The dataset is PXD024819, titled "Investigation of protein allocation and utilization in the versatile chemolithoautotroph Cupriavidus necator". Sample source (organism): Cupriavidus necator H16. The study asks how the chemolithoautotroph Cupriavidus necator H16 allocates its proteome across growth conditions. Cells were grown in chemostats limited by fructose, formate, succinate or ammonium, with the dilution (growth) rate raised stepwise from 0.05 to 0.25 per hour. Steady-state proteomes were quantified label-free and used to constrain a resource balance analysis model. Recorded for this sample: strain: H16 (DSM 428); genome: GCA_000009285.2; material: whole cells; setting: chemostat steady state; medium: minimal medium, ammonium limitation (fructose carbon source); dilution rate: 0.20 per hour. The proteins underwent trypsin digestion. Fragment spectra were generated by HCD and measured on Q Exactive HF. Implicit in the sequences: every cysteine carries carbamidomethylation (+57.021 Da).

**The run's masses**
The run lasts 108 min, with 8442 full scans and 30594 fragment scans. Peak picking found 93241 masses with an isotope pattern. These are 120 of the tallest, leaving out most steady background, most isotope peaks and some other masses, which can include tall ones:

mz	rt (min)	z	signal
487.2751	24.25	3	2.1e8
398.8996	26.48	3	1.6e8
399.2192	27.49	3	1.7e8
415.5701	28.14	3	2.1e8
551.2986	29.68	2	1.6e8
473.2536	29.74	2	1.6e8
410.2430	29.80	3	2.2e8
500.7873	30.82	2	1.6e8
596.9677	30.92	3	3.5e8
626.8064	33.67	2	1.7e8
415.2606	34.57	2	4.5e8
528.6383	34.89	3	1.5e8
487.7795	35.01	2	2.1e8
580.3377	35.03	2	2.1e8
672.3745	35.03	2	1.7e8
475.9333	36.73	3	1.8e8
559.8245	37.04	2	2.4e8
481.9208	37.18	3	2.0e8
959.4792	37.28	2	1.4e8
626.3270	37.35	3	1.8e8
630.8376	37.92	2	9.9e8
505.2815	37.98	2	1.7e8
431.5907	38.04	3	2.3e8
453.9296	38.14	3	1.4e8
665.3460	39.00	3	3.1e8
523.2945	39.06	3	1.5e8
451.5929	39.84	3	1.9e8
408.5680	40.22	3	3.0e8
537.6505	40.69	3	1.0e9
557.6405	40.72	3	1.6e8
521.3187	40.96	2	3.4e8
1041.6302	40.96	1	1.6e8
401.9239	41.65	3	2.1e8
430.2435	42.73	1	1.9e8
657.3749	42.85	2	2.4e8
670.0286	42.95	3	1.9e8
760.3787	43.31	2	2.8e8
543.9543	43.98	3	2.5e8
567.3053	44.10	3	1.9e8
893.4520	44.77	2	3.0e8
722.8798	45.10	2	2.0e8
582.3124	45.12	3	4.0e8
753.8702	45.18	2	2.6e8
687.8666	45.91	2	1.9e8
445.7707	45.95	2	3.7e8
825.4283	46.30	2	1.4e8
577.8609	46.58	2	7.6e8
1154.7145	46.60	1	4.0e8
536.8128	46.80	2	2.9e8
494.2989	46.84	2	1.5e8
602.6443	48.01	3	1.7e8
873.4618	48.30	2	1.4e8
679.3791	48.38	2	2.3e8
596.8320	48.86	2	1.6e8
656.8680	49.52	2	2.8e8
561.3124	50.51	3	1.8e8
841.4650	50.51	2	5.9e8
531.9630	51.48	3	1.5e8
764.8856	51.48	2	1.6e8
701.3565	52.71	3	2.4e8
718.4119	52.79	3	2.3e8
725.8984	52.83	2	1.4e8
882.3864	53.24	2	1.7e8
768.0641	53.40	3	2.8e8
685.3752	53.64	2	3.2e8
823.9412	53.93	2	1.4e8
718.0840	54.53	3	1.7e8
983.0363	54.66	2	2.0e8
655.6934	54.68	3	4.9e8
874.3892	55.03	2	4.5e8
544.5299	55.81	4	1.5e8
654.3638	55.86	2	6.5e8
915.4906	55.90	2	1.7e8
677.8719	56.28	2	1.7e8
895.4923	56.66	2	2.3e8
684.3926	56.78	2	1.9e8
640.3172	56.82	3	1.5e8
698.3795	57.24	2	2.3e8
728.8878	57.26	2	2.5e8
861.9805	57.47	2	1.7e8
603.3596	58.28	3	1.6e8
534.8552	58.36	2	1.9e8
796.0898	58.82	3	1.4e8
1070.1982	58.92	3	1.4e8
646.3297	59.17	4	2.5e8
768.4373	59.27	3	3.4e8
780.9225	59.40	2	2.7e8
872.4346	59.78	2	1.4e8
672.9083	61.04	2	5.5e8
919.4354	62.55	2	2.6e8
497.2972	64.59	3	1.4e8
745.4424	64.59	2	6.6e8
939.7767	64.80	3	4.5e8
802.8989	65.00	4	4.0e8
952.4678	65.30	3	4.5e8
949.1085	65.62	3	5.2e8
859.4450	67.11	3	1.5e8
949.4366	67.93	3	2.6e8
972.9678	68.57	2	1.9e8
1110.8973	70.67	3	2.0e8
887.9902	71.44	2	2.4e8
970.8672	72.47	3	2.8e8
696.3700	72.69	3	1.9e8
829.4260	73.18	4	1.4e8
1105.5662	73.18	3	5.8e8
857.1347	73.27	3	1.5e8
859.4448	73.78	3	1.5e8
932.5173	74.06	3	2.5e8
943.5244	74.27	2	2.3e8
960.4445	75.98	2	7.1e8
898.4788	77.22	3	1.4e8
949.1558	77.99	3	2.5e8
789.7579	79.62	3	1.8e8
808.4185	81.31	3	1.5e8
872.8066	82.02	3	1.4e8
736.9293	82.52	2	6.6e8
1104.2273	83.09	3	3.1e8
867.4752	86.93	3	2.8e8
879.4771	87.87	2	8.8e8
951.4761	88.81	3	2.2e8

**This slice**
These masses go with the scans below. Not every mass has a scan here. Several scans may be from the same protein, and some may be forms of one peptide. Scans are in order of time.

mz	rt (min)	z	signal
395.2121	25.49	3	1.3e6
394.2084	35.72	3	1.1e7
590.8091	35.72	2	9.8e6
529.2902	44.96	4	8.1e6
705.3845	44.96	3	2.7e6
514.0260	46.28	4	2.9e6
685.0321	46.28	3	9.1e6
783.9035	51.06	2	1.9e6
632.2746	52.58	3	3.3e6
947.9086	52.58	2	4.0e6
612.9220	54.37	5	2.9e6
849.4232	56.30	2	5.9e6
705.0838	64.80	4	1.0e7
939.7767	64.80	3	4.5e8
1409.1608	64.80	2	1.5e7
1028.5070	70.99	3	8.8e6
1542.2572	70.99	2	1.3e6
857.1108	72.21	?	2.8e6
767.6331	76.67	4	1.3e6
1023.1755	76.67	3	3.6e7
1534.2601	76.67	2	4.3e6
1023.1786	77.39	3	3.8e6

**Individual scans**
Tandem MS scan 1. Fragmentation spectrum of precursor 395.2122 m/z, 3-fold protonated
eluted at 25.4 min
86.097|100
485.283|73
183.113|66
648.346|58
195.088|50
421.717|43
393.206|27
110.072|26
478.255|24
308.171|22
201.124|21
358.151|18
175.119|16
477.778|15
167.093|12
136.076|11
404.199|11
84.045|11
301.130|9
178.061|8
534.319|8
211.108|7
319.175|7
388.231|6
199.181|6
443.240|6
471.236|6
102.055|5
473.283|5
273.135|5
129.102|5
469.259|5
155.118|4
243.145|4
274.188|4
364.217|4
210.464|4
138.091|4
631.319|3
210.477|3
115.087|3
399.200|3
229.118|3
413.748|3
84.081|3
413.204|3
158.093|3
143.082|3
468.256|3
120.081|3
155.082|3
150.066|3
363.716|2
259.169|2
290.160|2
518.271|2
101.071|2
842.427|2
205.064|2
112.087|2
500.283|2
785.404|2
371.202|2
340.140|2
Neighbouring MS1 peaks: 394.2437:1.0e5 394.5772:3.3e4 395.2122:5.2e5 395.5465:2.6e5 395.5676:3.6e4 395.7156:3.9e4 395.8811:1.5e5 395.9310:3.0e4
What each peak is:
mz,ion
175.12,y(1) +R
274.19,y(2) +V
388.23,y(3) +N
485.28,y(4) +P
243.15,y(4)^2
648.35,y(5) +Y
785.40,y(6) +H
393.21,y(6)^2
842.43,y(7) +G
421.72,y(7)^2
478.26,y(8)^2 +L
319.18,y(8)^3
229.12,b(2) +EV
158.09,y(1)-17
371.20,y(3)-17
468.26,y(4)-17
631.32,y(5)-17
413.20,y(7)-17^2
211.11,b(2)-18
518.27,b(5)-18
102.06,a(1)
201.12,a(2)
167.09,internal GH-28
195.09,internal GH
273.14,internal HY-28
301.13,internal HY
308.17,internal LGH
358.15,internal GHY
471.24,internal LGHY
84.05,immonium E-18
86.10,immonium L/I
110.07,immonium H
112.09,immonium R-17
136.08,immonium Y
Ranking:
1. EVLGHYPNVR (prob. 99%)
From: Phosphopantetheine adenylyltransferase (coaD, Q0KEQ3)

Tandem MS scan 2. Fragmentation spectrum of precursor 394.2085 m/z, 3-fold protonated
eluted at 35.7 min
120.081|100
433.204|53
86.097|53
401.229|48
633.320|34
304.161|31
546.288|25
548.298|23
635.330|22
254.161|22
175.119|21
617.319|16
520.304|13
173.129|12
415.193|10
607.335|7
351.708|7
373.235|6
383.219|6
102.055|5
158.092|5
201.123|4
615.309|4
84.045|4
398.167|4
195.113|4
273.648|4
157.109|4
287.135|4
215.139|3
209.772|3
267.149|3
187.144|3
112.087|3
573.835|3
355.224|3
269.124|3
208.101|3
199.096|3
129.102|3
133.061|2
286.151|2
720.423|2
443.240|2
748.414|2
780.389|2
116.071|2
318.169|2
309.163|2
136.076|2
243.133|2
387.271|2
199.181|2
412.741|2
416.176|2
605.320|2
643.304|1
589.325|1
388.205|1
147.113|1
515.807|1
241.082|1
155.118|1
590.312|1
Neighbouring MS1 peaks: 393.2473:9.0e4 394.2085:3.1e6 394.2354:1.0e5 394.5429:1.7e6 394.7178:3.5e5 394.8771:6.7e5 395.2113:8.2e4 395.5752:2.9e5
What each peak is:
mz,ion
175.12,y(1) +R
304.16,y(2) +E
433.20,y(3) +E
546.29,y(4) +L
273.65,y(4)^2
633.32,y(5) +S
780.39,y(6) +F
254.16,b(2) +RP
401.23,b(3) +F
548.30,b(4) +F
635.33,b(5) +S
318.17,b(5)^2
748.41,b(6) +L
157.11,y(1)-18
158.09,y(1)-17
286.15,y(2)-18
287.14,y(2)-17
415.19,y(3)-18
416.18,y(3)-17
208.10,y(3)-18^2
615.31,y(5)-18
383.22,b(3)-18
617.32,b(5)-18
309.16,b(5)-18^2
373.24,a(3)
520.30,a(4)
607.34,a(5)
720.42,a(6)
388.21,precursor-18^3
173.13,internal SL-28
201.12,internal SL
215.14,internal LE-28
243.13,internal LE
84.05,immonium E-18
86.10,immonium L/I
102.06,immonium E
112.09,immonium R-17
120.08,immonium F
Ranking:
1. RPFFSLEER (prob. 99%)
From: Phosphopantetheine adenylyltransferase (coaD, Q0KEQ3)

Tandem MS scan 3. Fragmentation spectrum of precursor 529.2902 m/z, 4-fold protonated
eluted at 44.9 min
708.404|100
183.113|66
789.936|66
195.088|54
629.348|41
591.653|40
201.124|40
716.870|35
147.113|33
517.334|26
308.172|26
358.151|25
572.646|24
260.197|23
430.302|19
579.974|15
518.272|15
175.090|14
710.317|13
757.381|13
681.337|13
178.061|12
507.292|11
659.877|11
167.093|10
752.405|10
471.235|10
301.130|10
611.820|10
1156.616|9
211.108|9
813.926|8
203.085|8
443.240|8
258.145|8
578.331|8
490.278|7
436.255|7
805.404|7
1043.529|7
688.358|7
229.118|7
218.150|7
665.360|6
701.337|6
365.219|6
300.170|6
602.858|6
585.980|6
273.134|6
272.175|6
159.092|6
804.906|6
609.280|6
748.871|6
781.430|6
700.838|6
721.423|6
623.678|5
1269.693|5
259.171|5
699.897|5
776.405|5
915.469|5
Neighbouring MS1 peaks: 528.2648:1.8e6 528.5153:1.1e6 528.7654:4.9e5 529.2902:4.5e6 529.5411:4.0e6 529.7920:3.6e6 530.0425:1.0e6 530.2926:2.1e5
Compared with scan 1, this peptide measures about 930.52 Da heavier. The peaks in common include scan 1's b(2). Shifted by that mass, divided by the ion's charge: scan 1's y(4)^2 to 708.40 (y(13)^2 here), y(8)^3 to 629.35 (y(17)^3 here).
What each peak is:
mz,ion
147.11,y(1) +K
260.20,y(2) +L
430.30,y(4) +GL
517.33,y(5) +S
259.17,y(5)^2
721.42,y(7) +GF
602.86,y(11)^2
659.88,y(12)^2 +N
708.40,y(13)^2 +P
789.94,y(14)^2 +Y
572.65,y(15)^3 +H
591.65,y(16)^3 +G
629.35,y(17)^3 +L
229.12,b(2) +EV
699.90,y(13)-17^2
211.11,b(2)-18
518.27,b(5)-18
681.34,b(6)-18
688.36,b(12)-18^2
716.87,b(13)-18^2
201.12,a(2)
167.09,internal GH-28
195.09,internal GH
258.15,internal SGL
273.13,internal HY-28
301.13,internal HY
308.17,internal LGH
358.15,internal GHY
471.24,internal LGHY
Ranking:
1. EVLGHYPNVRVEGFSGLLK (prob. 99%)
From: Phosphopantetheine adenylyltransferase (coaD, Q0KEQ3)

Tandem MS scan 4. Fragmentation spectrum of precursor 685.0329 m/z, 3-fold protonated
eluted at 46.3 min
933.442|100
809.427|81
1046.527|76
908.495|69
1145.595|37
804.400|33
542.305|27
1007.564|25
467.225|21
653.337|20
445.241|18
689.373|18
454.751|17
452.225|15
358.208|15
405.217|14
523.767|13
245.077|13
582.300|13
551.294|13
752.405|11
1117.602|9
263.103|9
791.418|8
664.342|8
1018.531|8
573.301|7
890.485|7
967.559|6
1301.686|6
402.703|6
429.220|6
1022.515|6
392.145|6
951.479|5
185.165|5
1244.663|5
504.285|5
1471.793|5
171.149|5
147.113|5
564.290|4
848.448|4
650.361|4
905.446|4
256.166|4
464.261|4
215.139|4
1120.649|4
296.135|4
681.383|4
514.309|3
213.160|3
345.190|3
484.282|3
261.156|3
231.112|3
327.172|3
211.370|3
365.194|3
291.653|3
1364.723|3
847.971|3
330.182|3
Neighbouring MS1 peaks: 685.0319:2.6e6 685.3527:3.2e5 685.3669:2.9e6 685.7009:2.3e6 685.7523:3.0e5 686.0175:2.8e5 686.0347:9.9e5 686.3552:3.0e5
What each peak is:
mz,ion
147.11,y(1) +K
261.16,y(2) +N
358.21,y(3) +P
445.24,y(4) +S
582.30,y(5) +H
291.65,y(5)^2
653.34,y(6) +A
327.17,y(6)^2
752.41,y(7) +V
809.43,y(8) +G
405.22,y(8)^2
908.50,y(9) +V
454.75,y(9)^2
1007.56,y(10) +V
504.29,y(10)^2
1120.65,y(11) +L
1364.72,y(13) +DE
429.22,b(4)
542.31,b(5) +I
689.37,b(6) +F
345.19,b(6)^2
804.40,b(7) +D
402.70,b(7)^2
933.44,b(8) +E
467.23,b(8)^2
1046.53,b(9) +L
523.77,b(9)^2
1145.60,b(10) +V
573.30,b(10)^2
1244.66,b(11) +V
1301.69,b(12) +G
1471.79,b(14) +VA
848.45,b(16)^2 +HS
564.29,y(5)-18
791.42,y(8)-18
890.49,y(9)-18
514.31,a(5)
905.45,a(8)
1018.53,a(9)
1117.60,a(10)
185.17,internal LV-28
213.16,internal LV
245.08,internal DE
256.17,internal VVG
263.10,internal FD
296.14,internal AHS
365.19,internal GVAH
392.15,internal FDE
Ranking:
1. RASNIFDELVVGVAHSPNK (prob. 99%)
From: Phosphopantetheine adenylyltransferase (coaD, Q0KEQ3)

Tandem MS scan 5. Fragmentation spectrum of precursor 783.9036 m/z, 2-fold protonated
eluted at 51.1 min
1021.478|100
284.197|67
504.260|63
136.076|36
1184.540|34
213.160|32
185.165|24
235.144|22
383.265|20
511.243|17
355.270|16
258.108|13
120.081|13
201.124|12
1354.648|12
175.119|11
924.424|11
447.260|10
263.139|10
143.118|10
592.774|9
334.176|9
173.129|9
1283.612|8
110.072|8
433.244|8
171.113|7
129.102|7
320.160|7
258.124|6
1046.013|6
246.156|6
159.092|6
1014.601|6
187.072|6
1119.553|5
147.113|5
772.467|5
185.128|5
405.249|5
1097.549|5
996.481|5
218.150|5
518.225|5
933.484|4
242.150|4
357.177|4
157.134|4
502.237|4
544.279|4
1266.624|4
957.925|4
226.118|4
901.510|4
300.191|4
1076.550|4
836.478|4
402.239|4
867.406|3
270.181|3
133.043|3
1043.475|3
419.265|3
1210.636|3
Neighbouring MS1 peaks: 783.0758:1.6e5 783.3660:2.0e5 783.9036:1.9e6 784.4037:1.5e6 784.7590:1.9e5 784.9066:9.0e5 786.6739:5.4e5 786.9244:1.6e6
What each peak is:
mz,ion
175.12,y(1) +R
504.26,y(4) +PMT
867.41,y(7) +TFD
924.42,y(8) +G
1021.48,y(9) +P
511.24,y(9)^2
1184.54,y(10) +Y
592.77,y(10)^2
1283.61,y(11) +V
1354.65,y(12) +A
213.16,b(2) +VI
284.20,b(3) +A
383.27,b(4) +V
502.24,y(9)-18^2
185.17,a(2)
355.27,a(4)
143.12,internal AV-28
157.13,internal IA-28
171.11,internal AV
185.13,internal IA
235.14,internal VY-28
263.14,internal VY
334.18,internal AVY
447.26,internal IAVY
518.23,internal PGTFD
120.08,immonium F
136.08,immonium Y
Ranking:
1. VIAVYPGTFDPMTR (prob. 99%)
From: Phosphopantetheine adenylyltransferase (coaD, Q0KEQ3)

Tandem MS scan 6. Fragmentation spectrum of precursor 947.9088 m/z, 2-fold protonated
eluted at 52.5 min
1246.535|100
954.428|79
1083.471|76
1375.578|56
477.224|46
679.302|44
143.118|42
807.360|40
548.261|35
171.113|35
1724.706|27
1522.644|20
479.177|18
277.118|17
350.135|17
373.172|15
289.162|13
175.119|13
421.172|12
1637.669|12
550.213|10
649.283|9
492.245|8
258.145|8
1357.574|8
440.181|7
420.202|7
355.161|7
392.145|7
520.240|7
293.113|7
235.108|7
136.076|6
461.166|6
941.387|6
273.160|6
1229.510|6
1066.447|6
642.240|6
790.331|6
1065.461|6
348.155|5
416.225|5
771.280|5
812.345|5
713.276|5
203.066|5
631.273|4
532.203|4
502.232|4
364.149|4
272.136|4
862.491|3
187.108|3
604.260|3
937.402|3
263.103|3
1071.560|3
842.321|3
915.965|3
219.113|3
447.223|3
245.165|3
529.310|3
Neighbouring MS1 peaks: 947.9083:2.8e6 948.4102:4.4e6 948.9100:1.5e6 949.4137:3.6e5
What each peak is:
mz,ion
175.12,y(1) +R
289.16,y(2) +N
420.20,y(3) +M
477.22,y(4) +G
548.26,y(5) +A
679.30,y(6) +M
807.36,y(7) +Q
954.43,y(8) +F
1083.47,y(9) +E
1246.54,y(10) +Y
1375.58,y(11) +E
1522.64,y(12) +F
1637.67,y(13) +D
1724.71,y(14) +S
171.11,b(2) +AV
258.15,b(3) +S
373.17,b(4) +D
520.24,b(5) +F
649.28,b(6) +E
812.35,b(7) +Y
941.39,b(8) +E
272.14,y(2)-17
790.33,y(7)-17
937.40,y(8)-17
1065.46,y(9)-18
1066.45,y(9)-17
1229.51,y(10)-17
1357.57,y(11)-18
355.16,b(4)-18
502.23,b(5)-18
631.27,b(6)-18
143.12,a(2)
492.25,a(5)
187.11,internal VS
203.07,internal SD
235.11,internal DF-28
263.10,internal DF
277.12,internal FE
293.11,internal EY
350.14,internal SDF
392.15,internal DFE
440.18,internal FEY
479.18,internal SDFE
136.08,immonium Y
Ranking:
1. AVSDFEYEFQMAGMNR (prob. 99%)
From: Phosphopantetheine adenylyltransferase (coaD, Q0KEQ3)

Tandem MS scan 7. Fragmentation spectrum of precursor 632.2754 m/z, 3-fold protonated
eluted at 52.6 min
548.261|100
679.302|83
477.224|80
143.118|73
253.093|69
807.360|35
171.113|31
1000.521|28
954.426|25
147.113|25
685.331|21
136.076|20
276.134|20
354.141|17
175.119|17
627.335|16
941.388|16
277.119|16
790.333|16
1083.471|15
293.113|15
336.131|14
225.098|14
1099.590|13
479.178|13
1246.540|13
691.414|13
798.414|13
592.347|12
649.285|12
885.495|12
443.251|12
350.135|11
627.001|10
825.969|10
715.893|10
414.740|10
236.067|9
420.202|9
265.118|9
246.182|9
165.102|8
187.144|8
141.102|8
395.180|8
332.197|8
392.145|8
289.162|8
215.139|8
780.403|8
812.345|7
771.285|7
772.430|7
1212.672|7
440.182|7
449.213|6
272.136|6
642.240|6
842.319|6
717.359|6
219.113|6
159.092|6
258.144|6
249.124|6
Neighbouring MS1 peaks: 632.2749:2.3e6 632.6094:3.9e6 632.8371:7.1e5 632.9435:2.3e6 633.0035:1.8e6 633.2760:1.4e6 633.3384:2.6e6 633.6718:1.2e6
Same neutral mass as scan 6, at another charge and at about the same time. The peaks in common include that scan's y(3), y(4), y(5), y(6), y(7), y(8), y(9) and y(10).
What each peak is:
mz,ion
175.12,y(1) +R
289.16,y(2) +N
420.20,y(3) +M
477.22,y(4) +G
548.26,y(5) +A
679.30,y(6) +M
807.36,y(7) +Q
954.43,y(8) +F
1083.47,y(9) +E
1246.54,y(10) +Y
171.11,b(2) +AV
258.14,b(3) +S
649.29,b(6) +DFE
812.35,b(7) +Y
941.39,b(8) +E
272.14,y(2)-17
790.33,y(7)-17
143.12,a(2)
249.12,internal FE-28
265.12,internal EY-28
276.13,internal FQ
277.12,internal FE
293.11,internal EY
350.14,internal SDF
392.15,internal DFE
440.18,internal FEY
479.18,internal SDFE
136.08,immonium Y
Ranking:
1. AVSDFEYEFQMAGMNR (prob. 99%)
From: Phosphopantetheine adenylyltransferase (coaD, Q0KEQ3)
Likely interfering peptide: DHTLFALVDGHVQFAVK/3 at m/z 633.00, with y(1) 147.11, y(2) 246.18, b(2) 253.09, b(3) 354.14, y(5) 592.35, b(6) 685.33, y(6) 691.41, b(7) 798.41, y(8) 885.50, y(9) 1000.52, y(10) 1099.59, y(11) 1212.67

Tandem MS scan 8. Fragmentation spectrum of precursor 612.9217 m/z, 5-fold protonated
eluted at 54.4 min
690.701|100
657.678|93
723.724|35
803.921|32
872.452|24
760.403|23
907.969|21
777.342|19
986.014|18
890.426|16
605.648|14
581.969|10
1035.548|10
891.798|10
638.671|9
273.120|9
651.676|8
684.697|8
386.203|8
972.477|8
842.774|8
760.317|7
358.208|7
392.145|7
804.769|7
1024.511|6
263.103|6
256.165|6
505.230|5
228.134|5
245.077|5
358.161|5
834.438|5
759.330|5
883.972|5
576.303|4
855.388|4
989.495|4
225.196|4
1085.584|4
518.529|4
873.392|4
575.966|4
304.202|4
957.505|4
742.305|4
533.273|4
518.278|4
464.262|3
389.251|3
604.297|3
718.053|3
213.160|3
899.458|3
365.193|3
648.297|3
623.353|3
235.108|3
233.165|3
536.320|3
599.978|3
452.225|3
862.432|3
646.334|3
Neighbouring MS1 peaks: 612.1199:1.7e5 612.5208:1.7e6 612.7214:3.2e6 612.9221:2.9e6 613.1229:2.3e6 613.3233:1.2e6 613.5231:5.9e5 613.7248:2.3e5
What each peak is:
mz,ion
1024.51,y(8)
760.40,y(12)^2
803.92,y(13)^2 +S
872.45,y(14)^2 +H
581.97,y(14)^3
907.97,y(15)^2 +A
605.65,y(15)^3
957.51,y(16)^2 +V
638.67,y(16)^3
986.01,y(17)^2 +G
657.68,y(17)^3
1035.55,y(18)^2 +V
690.70,y(18)^3
723.72,y(19)^3 +V
842.77,y(22)^3 +DEL
891.80,y(23)^3 +F
273.12,b(3) +ASN
386.20,b(4) +I
533.27,b(5) +F
648.30,b(6) +D
777.34,b(7) +E
890.43,b(8) +L
989.50,b(9) +V
899.46,y(15)-17^2
759.33,b(7)-18
760.32,b(7)-17
873.39,b(8)-17
972.48,b(9)-17
358.21,a(4)
862.43,a(8)
213.16,internal LV
228.13,internal NI
235.11,internal FS
245.08,internal DE
256.17,internal VVG
263.10,internal FD
358.16,internal DEL
365.19,internal GVAH
392.15,internal FDE
505.23,internal IFDE
Ranking:
1. ASNIFDELVVGVAHSPNKRPFFSLEER via the M+2 peak (prob. 99%)
From: Phosphopantetheine adenylyltransferase (coaD, Q0KEQ3)

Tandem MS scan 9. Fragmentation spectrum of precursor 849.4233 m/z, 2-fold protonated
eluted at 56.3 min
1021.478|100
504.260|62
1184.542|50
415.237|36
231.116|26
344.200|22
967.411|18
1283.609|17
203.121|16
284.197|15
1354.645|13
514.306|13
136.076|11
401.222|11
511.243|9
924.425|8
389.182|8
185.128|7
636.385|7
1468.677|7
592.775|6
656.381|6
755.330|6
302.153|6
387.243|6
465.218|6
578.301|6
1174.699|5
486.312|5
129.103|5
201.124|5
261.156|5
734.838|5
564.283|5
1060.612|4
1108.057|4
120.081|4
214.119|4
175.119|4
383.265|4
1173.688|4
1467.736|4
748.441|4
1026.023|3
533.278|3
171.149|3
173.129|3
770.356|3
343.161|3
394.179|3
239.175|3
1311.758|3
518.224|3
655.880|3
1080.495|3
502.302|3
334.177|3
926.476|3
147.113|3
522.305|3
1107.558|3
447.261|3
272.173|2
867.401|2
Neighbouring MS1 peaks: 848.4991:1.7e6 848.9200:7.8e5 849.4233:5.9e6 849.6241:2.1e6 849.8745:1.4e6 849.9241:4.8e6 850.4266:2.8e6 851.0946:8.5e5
Against scan 5, this peptide measures about 131.04 Da heavier. Recurring here: scan 5's y(7), y(8), y(9), y(9)^2, y(10), y(10)^2, y(11) and y(12). Moved by the same mass: that scan's b(2) to 344.20 (b(3) here), b(3) to 415.24 (b(4) here), b(4) to 514.31 (b(5) here).
What each peak is:
mz,ion
175.12,y(1) +R
504.26,y(4) +PMT
867.40,y(7) +TFD
924.43,y(8) +G
1021.48,y(9) +P
511.24,y(9)^2
1184.54,y(10) +Y
592.78,y(10)^2
1283.61,y(11) +V
1354.65,y(12) +A
1467.74,y(13) +I
231.12,b(2) +MV
344.20,b(3) +I
415.24,b(4) +A
514.31,b(5) +V
203.12,a(2)
387.24,a(4)
486.31,a(5)
185.13,internal IA
284.20,internal VIA
334.18,internal AVY
383.27,internal VIAV
447.26,internal IAVY
518.22,internal PGTFD
120.08,immonium F
136.08,immonium Y
Ranking:
1. MVIAVYPGTFDPMTR (prob. 99%)
From: Phosphopantetheine adenylyltransferase (coaD, Q0KEQ3)

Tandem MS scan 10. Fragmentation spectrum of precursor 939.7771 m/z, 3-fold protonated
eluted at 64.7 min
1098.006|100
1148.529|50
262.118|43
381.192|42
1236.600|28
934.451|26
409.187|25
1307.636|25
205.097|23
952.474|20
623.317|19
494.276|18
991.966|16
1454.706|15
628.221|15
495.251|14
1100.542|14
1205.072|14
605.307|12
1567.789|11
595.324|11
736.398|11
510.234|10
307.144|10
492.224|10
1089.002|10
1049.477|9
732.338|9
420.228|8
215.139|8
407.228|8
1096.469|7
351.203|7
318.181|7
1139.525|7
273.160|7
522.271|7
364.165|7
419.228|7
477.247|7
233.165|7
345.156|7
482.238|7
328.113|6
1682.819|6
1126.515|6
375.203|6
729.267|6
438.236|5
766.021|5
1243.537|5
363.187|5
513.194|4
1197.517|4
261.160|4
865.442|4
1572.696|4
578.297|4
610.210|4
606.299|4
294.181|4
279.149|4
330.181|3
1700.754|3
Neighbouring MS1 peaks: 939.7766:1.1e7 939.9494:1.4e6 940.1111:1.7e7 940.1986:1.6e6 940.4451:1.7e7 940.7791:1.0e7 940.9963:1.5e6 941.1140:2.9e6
What each peak is:
mz,ion
294.18,y(2) +FK
351.20,y(3) +G
438.24,y(4) +S
495.25,y(5) +G
736.40,y(7) +IQ
865.44,y(8) +E
952.47,y(9) +S
1236.60,y(11) +HF
1307.64,y(12) +A
1454.71,y(13) +F
1567.79,y(14) +L
1682.82,y(15) +D
934.45,y(18)^2 +GGA
991.97,y(19)^2 +D
1049.48,y(20)^2 +D
1148.53,y(22)^2 +TP
1205.07,y(23)^2 +I
205.10,b(2) +GF
262.12,b(3) +G
409.19,b(4) +F
522.27,b(5) +I
623.32,b(6) +T
1098.01,b(21)^2
420.23,y(4)-18
477.25,y(5)-18
1139.53,y(22)-18^2
605.31,b(6)-18
1700.75,b(17)-18
1089.00,b(21)-18^2
381.19,a(4)
494.28,a(5)
595.32,a(6)
215.14,internal IT
233.17,internal FI-28
261.16,internal FI
318.18,internal GFI
328.11,internal PDD
419.23,internal GFIT
513.19,internal PDDGGA
Ranking:
1. GFGFITPDDGGADLFAHFSEIQGSGFK (prob. 99%)
From: Cold shock-like protein CspA (H16_B0002, Q0K5B6)

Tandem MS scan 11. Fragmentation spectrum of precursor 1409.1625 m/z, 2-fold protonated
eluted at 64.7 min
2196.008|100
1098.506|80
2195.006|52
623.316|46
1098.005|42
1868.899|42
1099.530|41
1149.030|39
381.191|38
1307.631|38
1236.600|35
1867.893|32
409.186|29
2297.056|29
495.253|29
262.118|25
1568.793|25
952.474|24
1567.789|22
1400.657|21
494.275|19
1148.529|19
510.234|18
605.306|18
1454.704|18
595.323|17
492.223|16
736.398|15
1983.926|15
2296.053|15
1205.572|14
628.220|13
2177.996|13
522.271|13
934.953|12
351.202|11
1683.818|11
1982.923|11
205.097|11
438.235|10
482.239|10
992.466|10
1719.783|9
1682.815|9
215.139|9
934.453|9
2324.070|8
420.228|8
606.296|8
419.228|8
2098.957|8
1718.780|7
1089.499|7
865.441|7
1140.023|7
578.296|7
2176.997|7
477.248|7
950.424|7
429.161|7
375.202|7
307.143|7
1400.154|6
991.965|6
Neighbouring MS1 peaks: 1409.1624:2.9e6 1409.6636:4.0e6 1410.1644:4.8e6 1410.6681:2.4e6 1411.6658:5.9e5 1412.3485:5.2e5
Same neutral mass as scan 10, in a different charge state and at about the same time. The peaks in common include that scan's y(11), y(12), y(13), y(14), y(15), y(18)^2, y(19)^2 and y(22)^2.
What each peak is:
mz,ion
351.20,y(3) +GFK
438.24,y(4) +S
495.25,y(5) +G
736.40,y(7) +IQ
865.44,y(8) +E
952.47,y(9) +S
1236.60,y(11) +HF
1307.63,y(12) +A
1454.70,y(13) +F
1567.79,y(14) +L
1682.82,y(15) +D
1867.89,y(18) +GGA
934.45,y(18)^2
1982.92,y(19) +D
991.97,y(19)^2
2296.05,y(22) +TPD
1148.53,y(22)^2
205.10,b(2) +GF
262.12,b(3) +G
409.19,b(4) +F
522.27,b(5) +I
623.32,b(6) +T
950.42,b(9) +PDD
1718.78,b(17)
2195.01,b(21)
1098.01,b(21)^2
420.23,y(4)-18
477.25,y(5)-18
1089.50,y(21)-17^2
1140.02,y(22)-17^2
605.31,b(6)-18
2177.00,b(21)-18
381.19,a(4)
494.28,a(5)
595.32,a(6)
1400.15,precursor-18^2
1400.66,precursor-17^2
215.14,internal IT
419.23,internal GFIT
429.16,internal TPDD
934.95,y(18)^2 M+1
992.47,y(19)^2 M+1
1098.51,b(21)^2 M+1
1149.03,y(22)^2 M+1
1568.79,y(14) M+1
1683.82,y(15) M+1
1719.78,b(17) M+1
1868.90,y(18) M+1
1983.93,y(19) M+1
2178.00,b(21)-18 M+1
2196.01,b(21) M+1
2297.06,y(22) M+1
Ranking:
1. GFGFITPDDGGADLFAHFSEIQGSGFK (prob. 99%)
From: Cold shock-like protein CspA (H16_B0002, Q0K5B6)

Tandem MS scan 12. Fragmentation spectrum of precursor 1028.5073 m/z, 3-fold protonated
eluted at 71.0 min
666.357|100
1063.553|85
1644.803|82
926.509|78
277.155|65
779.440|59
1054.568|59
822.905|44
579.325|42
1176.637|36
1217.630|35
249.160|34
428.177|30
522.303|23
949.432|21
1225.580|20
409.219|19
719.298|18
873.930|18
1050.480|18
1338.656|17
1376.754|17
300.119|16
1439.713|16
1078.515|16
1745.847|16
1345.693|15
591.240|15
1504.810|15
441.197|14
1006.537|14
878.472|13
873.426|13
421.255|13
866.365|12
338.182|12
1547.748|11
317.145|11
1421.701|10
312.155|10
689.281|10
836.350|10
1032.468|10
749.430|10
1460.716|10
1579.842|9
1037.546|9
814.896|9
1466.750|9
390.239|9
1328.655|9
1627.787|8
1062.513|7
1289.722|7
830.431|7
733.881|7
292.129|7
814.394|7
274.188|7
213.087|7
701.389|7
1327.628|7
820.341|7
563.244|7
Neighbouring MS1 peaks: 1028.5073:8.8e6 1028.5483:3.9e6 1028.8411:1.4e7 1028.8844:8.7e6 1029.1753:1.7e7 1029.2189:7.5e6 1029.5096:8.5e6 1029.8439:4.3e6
What each peak is:
mz,ion
274.19,y(2) +VR
421.26,y(3) +F
522.30,y(4) +T
579.33,y(5) +G
666.36,y(6) +S
779.44,y(7) +I
926.51,y(8) +F
1054.57,y(9) +Q
1217.63,y(10) +Y
1345.69,y(11) +Q
1460.72,y(12) +D
1547.75,y(13) +S
1644.80,y(14) +P
822.91,y(14)^2
1745.85,y(15) +T
873.43,y(15)^2
277.16,b(2) +YL
390.24,b(3) +L
701.39,b(6) +PDV
830.43,b(7) +E
1078.52,b(9) +TM(+15.99)
1225.58,b(10) +F
1338.66,b(11) +L
1439.71,b(12) +T
1037.55,y(9)-17
1328.66,y(11)-17
1627.79,y(14)-17
814.39,y(14)-17^2
1421.70,b(12)-18
249.16,a(2)
213.09,internal PD
292.13,internal QY
300.12,internal PSD
312.16,internal PDV
428.18,internal PSDQ
441.20,internal PDVE
591.24,internal PSDQY
689.28,internal PDVETM(+15.99)
719.30,internal PSDQYQ
814.90,y(14)-17^2 M+1
873.93,y(15)^2 M+1
Ranking:
1. YLLPDVETM(+15.99)FLTPSDQYQFISGTFVR (prob. 99%)
From: Phosphopantetheine adenylyltransferase (coaD, Q0KEQ3)
Likely interfering peptide: DLKPGAGGELQLTDAIQSLLGQEQVLAYR/3 at m/z 1028.55, with y(2) 338.18, y(3) 409.22, y(6) 749.43, y(7) 878.47, y(8) 1006.54, y(9) 1063.55, y(10) 1176.64, y(11) 1289.72, y(12) 1376.75, b(15) 1466.75, y(13) 1504.81, b(16) 1579.84

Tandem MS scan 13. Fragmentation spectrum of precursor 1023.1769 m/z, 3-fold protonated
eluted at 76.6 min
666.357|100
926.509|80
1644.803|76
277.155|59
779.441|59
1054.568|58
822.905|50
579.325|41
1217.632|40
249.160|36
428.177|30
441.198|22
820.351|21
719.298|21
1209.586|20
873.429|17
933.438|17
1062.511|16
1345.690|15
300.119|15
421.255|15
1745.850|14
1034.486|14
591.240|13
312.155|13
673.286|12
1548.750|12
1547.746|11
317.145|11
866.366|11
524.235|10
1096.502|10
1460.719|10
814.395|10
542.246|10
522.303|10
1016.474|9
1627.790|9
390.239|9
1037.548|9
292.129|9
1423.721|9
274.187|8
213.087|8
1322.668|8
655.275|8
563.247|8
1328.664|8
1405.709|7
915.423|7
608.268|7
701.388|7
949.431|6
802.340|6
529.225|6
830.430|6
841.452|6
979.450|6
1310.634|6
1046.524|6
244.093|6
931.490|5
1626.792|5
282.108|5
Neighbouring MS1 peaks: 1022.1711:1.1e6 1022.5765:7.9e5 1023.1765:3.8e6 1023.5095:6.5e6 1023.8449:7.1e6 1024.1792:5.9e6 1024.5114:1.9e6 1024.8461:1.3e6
Against scan 12, the neutral mass is about 15.99 Da lighter. Recurring here: scan 12's y(10), y(11), y(12), y(13), y(14), y(14)^2, y(15) and y(15)^2. Moved by the same mass: scan 12's b(9) to 1062.51, b(10) to 1209.59, b(11) to 1322.67, b(12) to 1423.72.
What each peak is:
mz,ion
274.19,y(2) +VR
421.26,y(3) +F
522.30,y(4) +T
579.33,y(5) +G
666.36,y(6) +S
779.44,y(7) +I
926.51,y(8) +F
1054.57,y(9) +Q
1217.63,y(10) +Y
1345.69,y(11) +Q
1460.72,y(12) +D
1547.75,y(13) +S
1644.80,y(14) +P
822.91,y(14)^2
1745.85,y(15) +T
873.43,y(15)^2
277.16,b(2) +YL
390.24,b(3) +L
701.39,b(6) +PDV
830.43,b(7) +E
1062.51,b(9) +TM
1209.59,b(10) +F
1322.67,b(11) +L
1423.72,b(12) +T
1037.55,y(9)-17
1328.66,y(11)-17
1626.79,y(14)-18
1627.79,y(14)-17
814.40,y(14)-17^2
1405.71,b(12)-18
249.16,a(2)
213.09,internal PD
244.09,internal DQ
282.11,internal PSD-18
292.13,internal QY
300.12,internal PSD
312.16,internal PDV
428.18,internal PSDQ
441.20,internal PDVE
542.25,internal PDVET
591.24,internal PSDQY
673.29,internal PDVETM
719.30,internal PSDQYQ
1548.75,y(13) M+1
Ranking:
1. YLLPDVETMFLTPSDQYQFISGTFVR (prob. 99%)
From: Phosphopantetheine adenylyltransferase (coaD, Q0KEQ3)

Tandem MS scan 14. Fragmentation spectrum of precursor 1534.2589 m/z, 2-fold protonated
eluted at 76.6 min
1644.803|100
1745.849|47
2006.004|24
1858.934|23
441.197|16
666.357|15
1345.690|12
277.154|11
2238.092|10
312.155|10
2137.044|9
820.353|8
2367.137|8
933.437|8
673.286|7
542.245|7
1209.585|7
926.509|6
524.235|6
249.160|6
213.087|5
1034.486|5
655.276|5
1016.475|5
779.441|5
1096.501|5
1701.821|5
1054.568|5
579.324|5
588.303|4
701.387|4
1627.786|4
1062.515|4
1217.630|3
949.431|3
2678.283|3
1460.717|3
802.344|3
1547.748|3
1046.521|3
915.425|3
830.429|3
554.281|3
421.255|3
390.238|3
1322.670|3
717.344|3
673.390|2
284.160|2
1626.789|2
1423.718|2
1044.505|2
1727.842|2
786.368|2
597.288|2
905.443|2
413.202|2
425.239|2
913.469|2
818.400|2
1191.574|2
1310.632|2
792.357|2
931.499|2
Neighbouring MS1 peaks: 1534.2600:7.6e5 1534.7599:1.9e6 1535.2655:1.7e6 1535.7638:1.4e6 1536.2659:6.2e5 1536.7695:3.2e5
The same neutral mass as scan 13, in a different charge state and at about the same time. Recurring here: that scan's y(8), y(9), y(10), y(11), y(12), y(13), y(14) and y(15).
What each peak is:
mz,ion
421.26,y(3) +FVR
579.32,y(5) +GT
666.36,y(6) +S
779.44,y(7) +I
926.51,y(8) +F
1054.57,y(9) +Q
1217.63,y(10) +Y
1345.69,y(11) +Q
1460.72,y(12) +D
1547.75,y(13) +S
1644.80,y(14) +P
1745.85,y(15) +T
1858.93,y(16) +L
2006.00,y(17) +F
2137.04,y(18) +M
2238.09,y(19) +T
2367.14,y(20) +E
2678.28,y(23) +PDV
277.15,b(2) +YL
390.24,b(3) +L
701.39,b(6) +PDV
830.43,b(7) +E
1062.52,b(9) +TM
1209.59,b(10) +F
1322.67,b(11) +L
1423.72,b(12) +T
1626.79,y(14)-18
1627.79,y(14)-17
1727.84,y(15)-18
913.47,b(8)-18
1044.51,b(9)-18
1191.57,b(10)-18
249.16,a(2)
673.39,a(6)
213.09,internal PD
312.16,internal PDV
425.24,internal LPDV
441.20,internal PDVE
542.25,internal PDVET
673.29,internal PDVETM
Ranking:
1. YLLPDVETMFLTPSDQYQFISGTFVR (prob. 99%)
From: Phosphopantetheine adenylyltransferase (coaD, Q0KEQ3)

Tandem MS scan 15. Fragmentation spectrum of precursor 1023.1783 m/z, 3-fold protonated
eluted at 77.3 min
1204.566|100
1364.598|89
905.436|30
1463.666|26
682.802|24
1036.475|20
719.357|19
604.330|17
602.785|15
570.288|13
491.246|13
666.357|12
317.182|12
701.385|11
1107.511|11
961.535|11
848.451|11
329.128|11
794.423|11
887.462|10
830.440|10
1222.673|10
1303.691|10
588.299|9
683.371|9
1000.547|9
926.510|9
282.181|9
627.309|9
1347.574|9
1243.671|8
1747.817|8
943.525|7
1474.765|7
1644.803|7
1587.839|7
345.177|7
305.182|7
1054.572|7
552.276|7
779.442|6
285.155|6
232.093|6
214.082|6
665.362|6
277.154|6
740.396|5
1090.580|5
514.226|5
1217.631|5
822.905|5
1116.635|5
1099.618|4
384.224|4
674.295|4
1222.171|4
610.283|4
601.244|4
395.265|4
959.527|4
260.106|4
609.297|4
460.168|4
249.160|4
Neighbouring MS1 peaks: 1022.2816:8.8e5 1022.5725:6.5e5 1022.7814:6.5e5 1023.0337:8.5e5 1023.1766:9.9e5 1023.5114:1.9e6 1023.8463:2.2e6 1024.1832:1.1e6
Same precursor as scan 13. Recurring here: that scan's b(6), y(6), y(7), y(8), y(9), y(10), y(14) and y(14)^2.
What each peak is:
mz,ion
666.36,y(6)
779.44,y(7) +I
926.51,y(8) +F
1054.57,y(9) +Q
1217.63,y(10) +Y
1644.80,y(14)
822.91,y(14)^2
277.15,b(2) +YL
701.39,b(6)
683.37,b(6)-18
249.16,a(2)
Ranking:
1. YLLPDVETMFLTPSDQYQFISGTFVR (prob. 90%)
From: Phosphopantetheine adenylyltransferase (coaD, Q0KEQ3)
Likely interfering peptide: SSGIGSVLFIENVGNLVCPAM(+15.99)WDLGESAK/3 at m/z 1022.84, with b(3) 232.09, y(3) 305.18, b(4) 345.18, y(5) 491.25, b(7) 588.30, y(6) 604.33, y(7) 719.36, b(9) 848.45, y(8) 905.44, b(10) 961.54, b(11) 1090.58, b(13) 1303.69, b(16) 1587.84

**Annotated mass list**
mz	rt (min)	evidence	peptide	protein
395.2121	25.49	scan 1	EVLGHYPNVR	coaD
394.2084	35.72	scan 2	RPFFSLEER	coaD
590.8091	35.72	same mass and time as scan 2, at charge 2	RPFFSLEER	coaD
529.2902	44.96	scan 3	EVLGHYPNVRVEGFSGLLK	coaD
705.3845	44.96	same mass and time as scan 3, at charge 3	EVLGHYPNVRVEGFSGLLK	coaD
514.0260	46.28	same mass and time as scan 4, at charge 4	RASNIFDELVVGVAHSPNK	coaD
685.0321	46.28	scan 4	RASNIFDELVVGVAHSPNK	coaD
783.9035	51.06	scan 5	VIAVYPGTFDPMTR	coaD
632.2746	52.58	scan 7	AVSDFEYEFQMAGMNR	coaD
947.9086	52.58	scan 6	AVSDFEYEFQMAGMNR	coaD
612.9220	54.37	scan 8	ASNIFDELVVGVAHSPNKRPFFSLEER via the M+2 peak	coaD
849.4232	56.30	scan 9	MVIAVYPGTFDPMTR	coaD
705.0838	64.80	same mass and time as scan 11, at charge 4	GFGFITPDDGGADLFAHFSEIQGSGFK	Cold shock-like protein CspA (Q0K5B6)
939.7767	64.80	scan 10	GFGFITPDDGGADLFAHFSEIQGSGFK	Cold shock-like protein CspA (Q0K5B6)
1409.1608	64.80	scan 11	GFGFITPDDGGADLFAHFSEIQGSGFK	Cold shock-like protein CspA (Q0K5B6)
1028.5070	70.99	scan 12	YLLPDVETM(+15.99)FLTPSDQYQFISGTFVR	coaD
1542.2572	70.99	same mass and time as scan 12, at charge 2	YLLPDVETM(+15.99)FLTPSDQYQFISGTFVR	coaD
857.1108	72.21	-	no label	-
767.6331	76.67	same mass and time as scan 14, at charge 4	YLLPDVETMFLTPSDQYQFISGTFVR	coaD
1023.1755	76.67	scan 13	YLLPDVETMFLTPSDQYQFISGTFVR	coaD
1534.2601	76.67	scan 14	YLLPDVETMFLTPSDQYQFISGTFVR	coaD
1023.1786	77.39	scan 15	YLLPDVETMFLTPSDQYQFISGTFVR	coaD

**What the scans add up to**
- Scans 1, 2, 3, 4, 5, 6, 7, 8, 9, 12, 13, 14 and 15: 9 peptides of Phosphopantetheine adenylyltransferase (coaD, Q0KEQ3). These scans cover residues 1-15, 23-50, 56-74 and 91-132 of its 161 residues.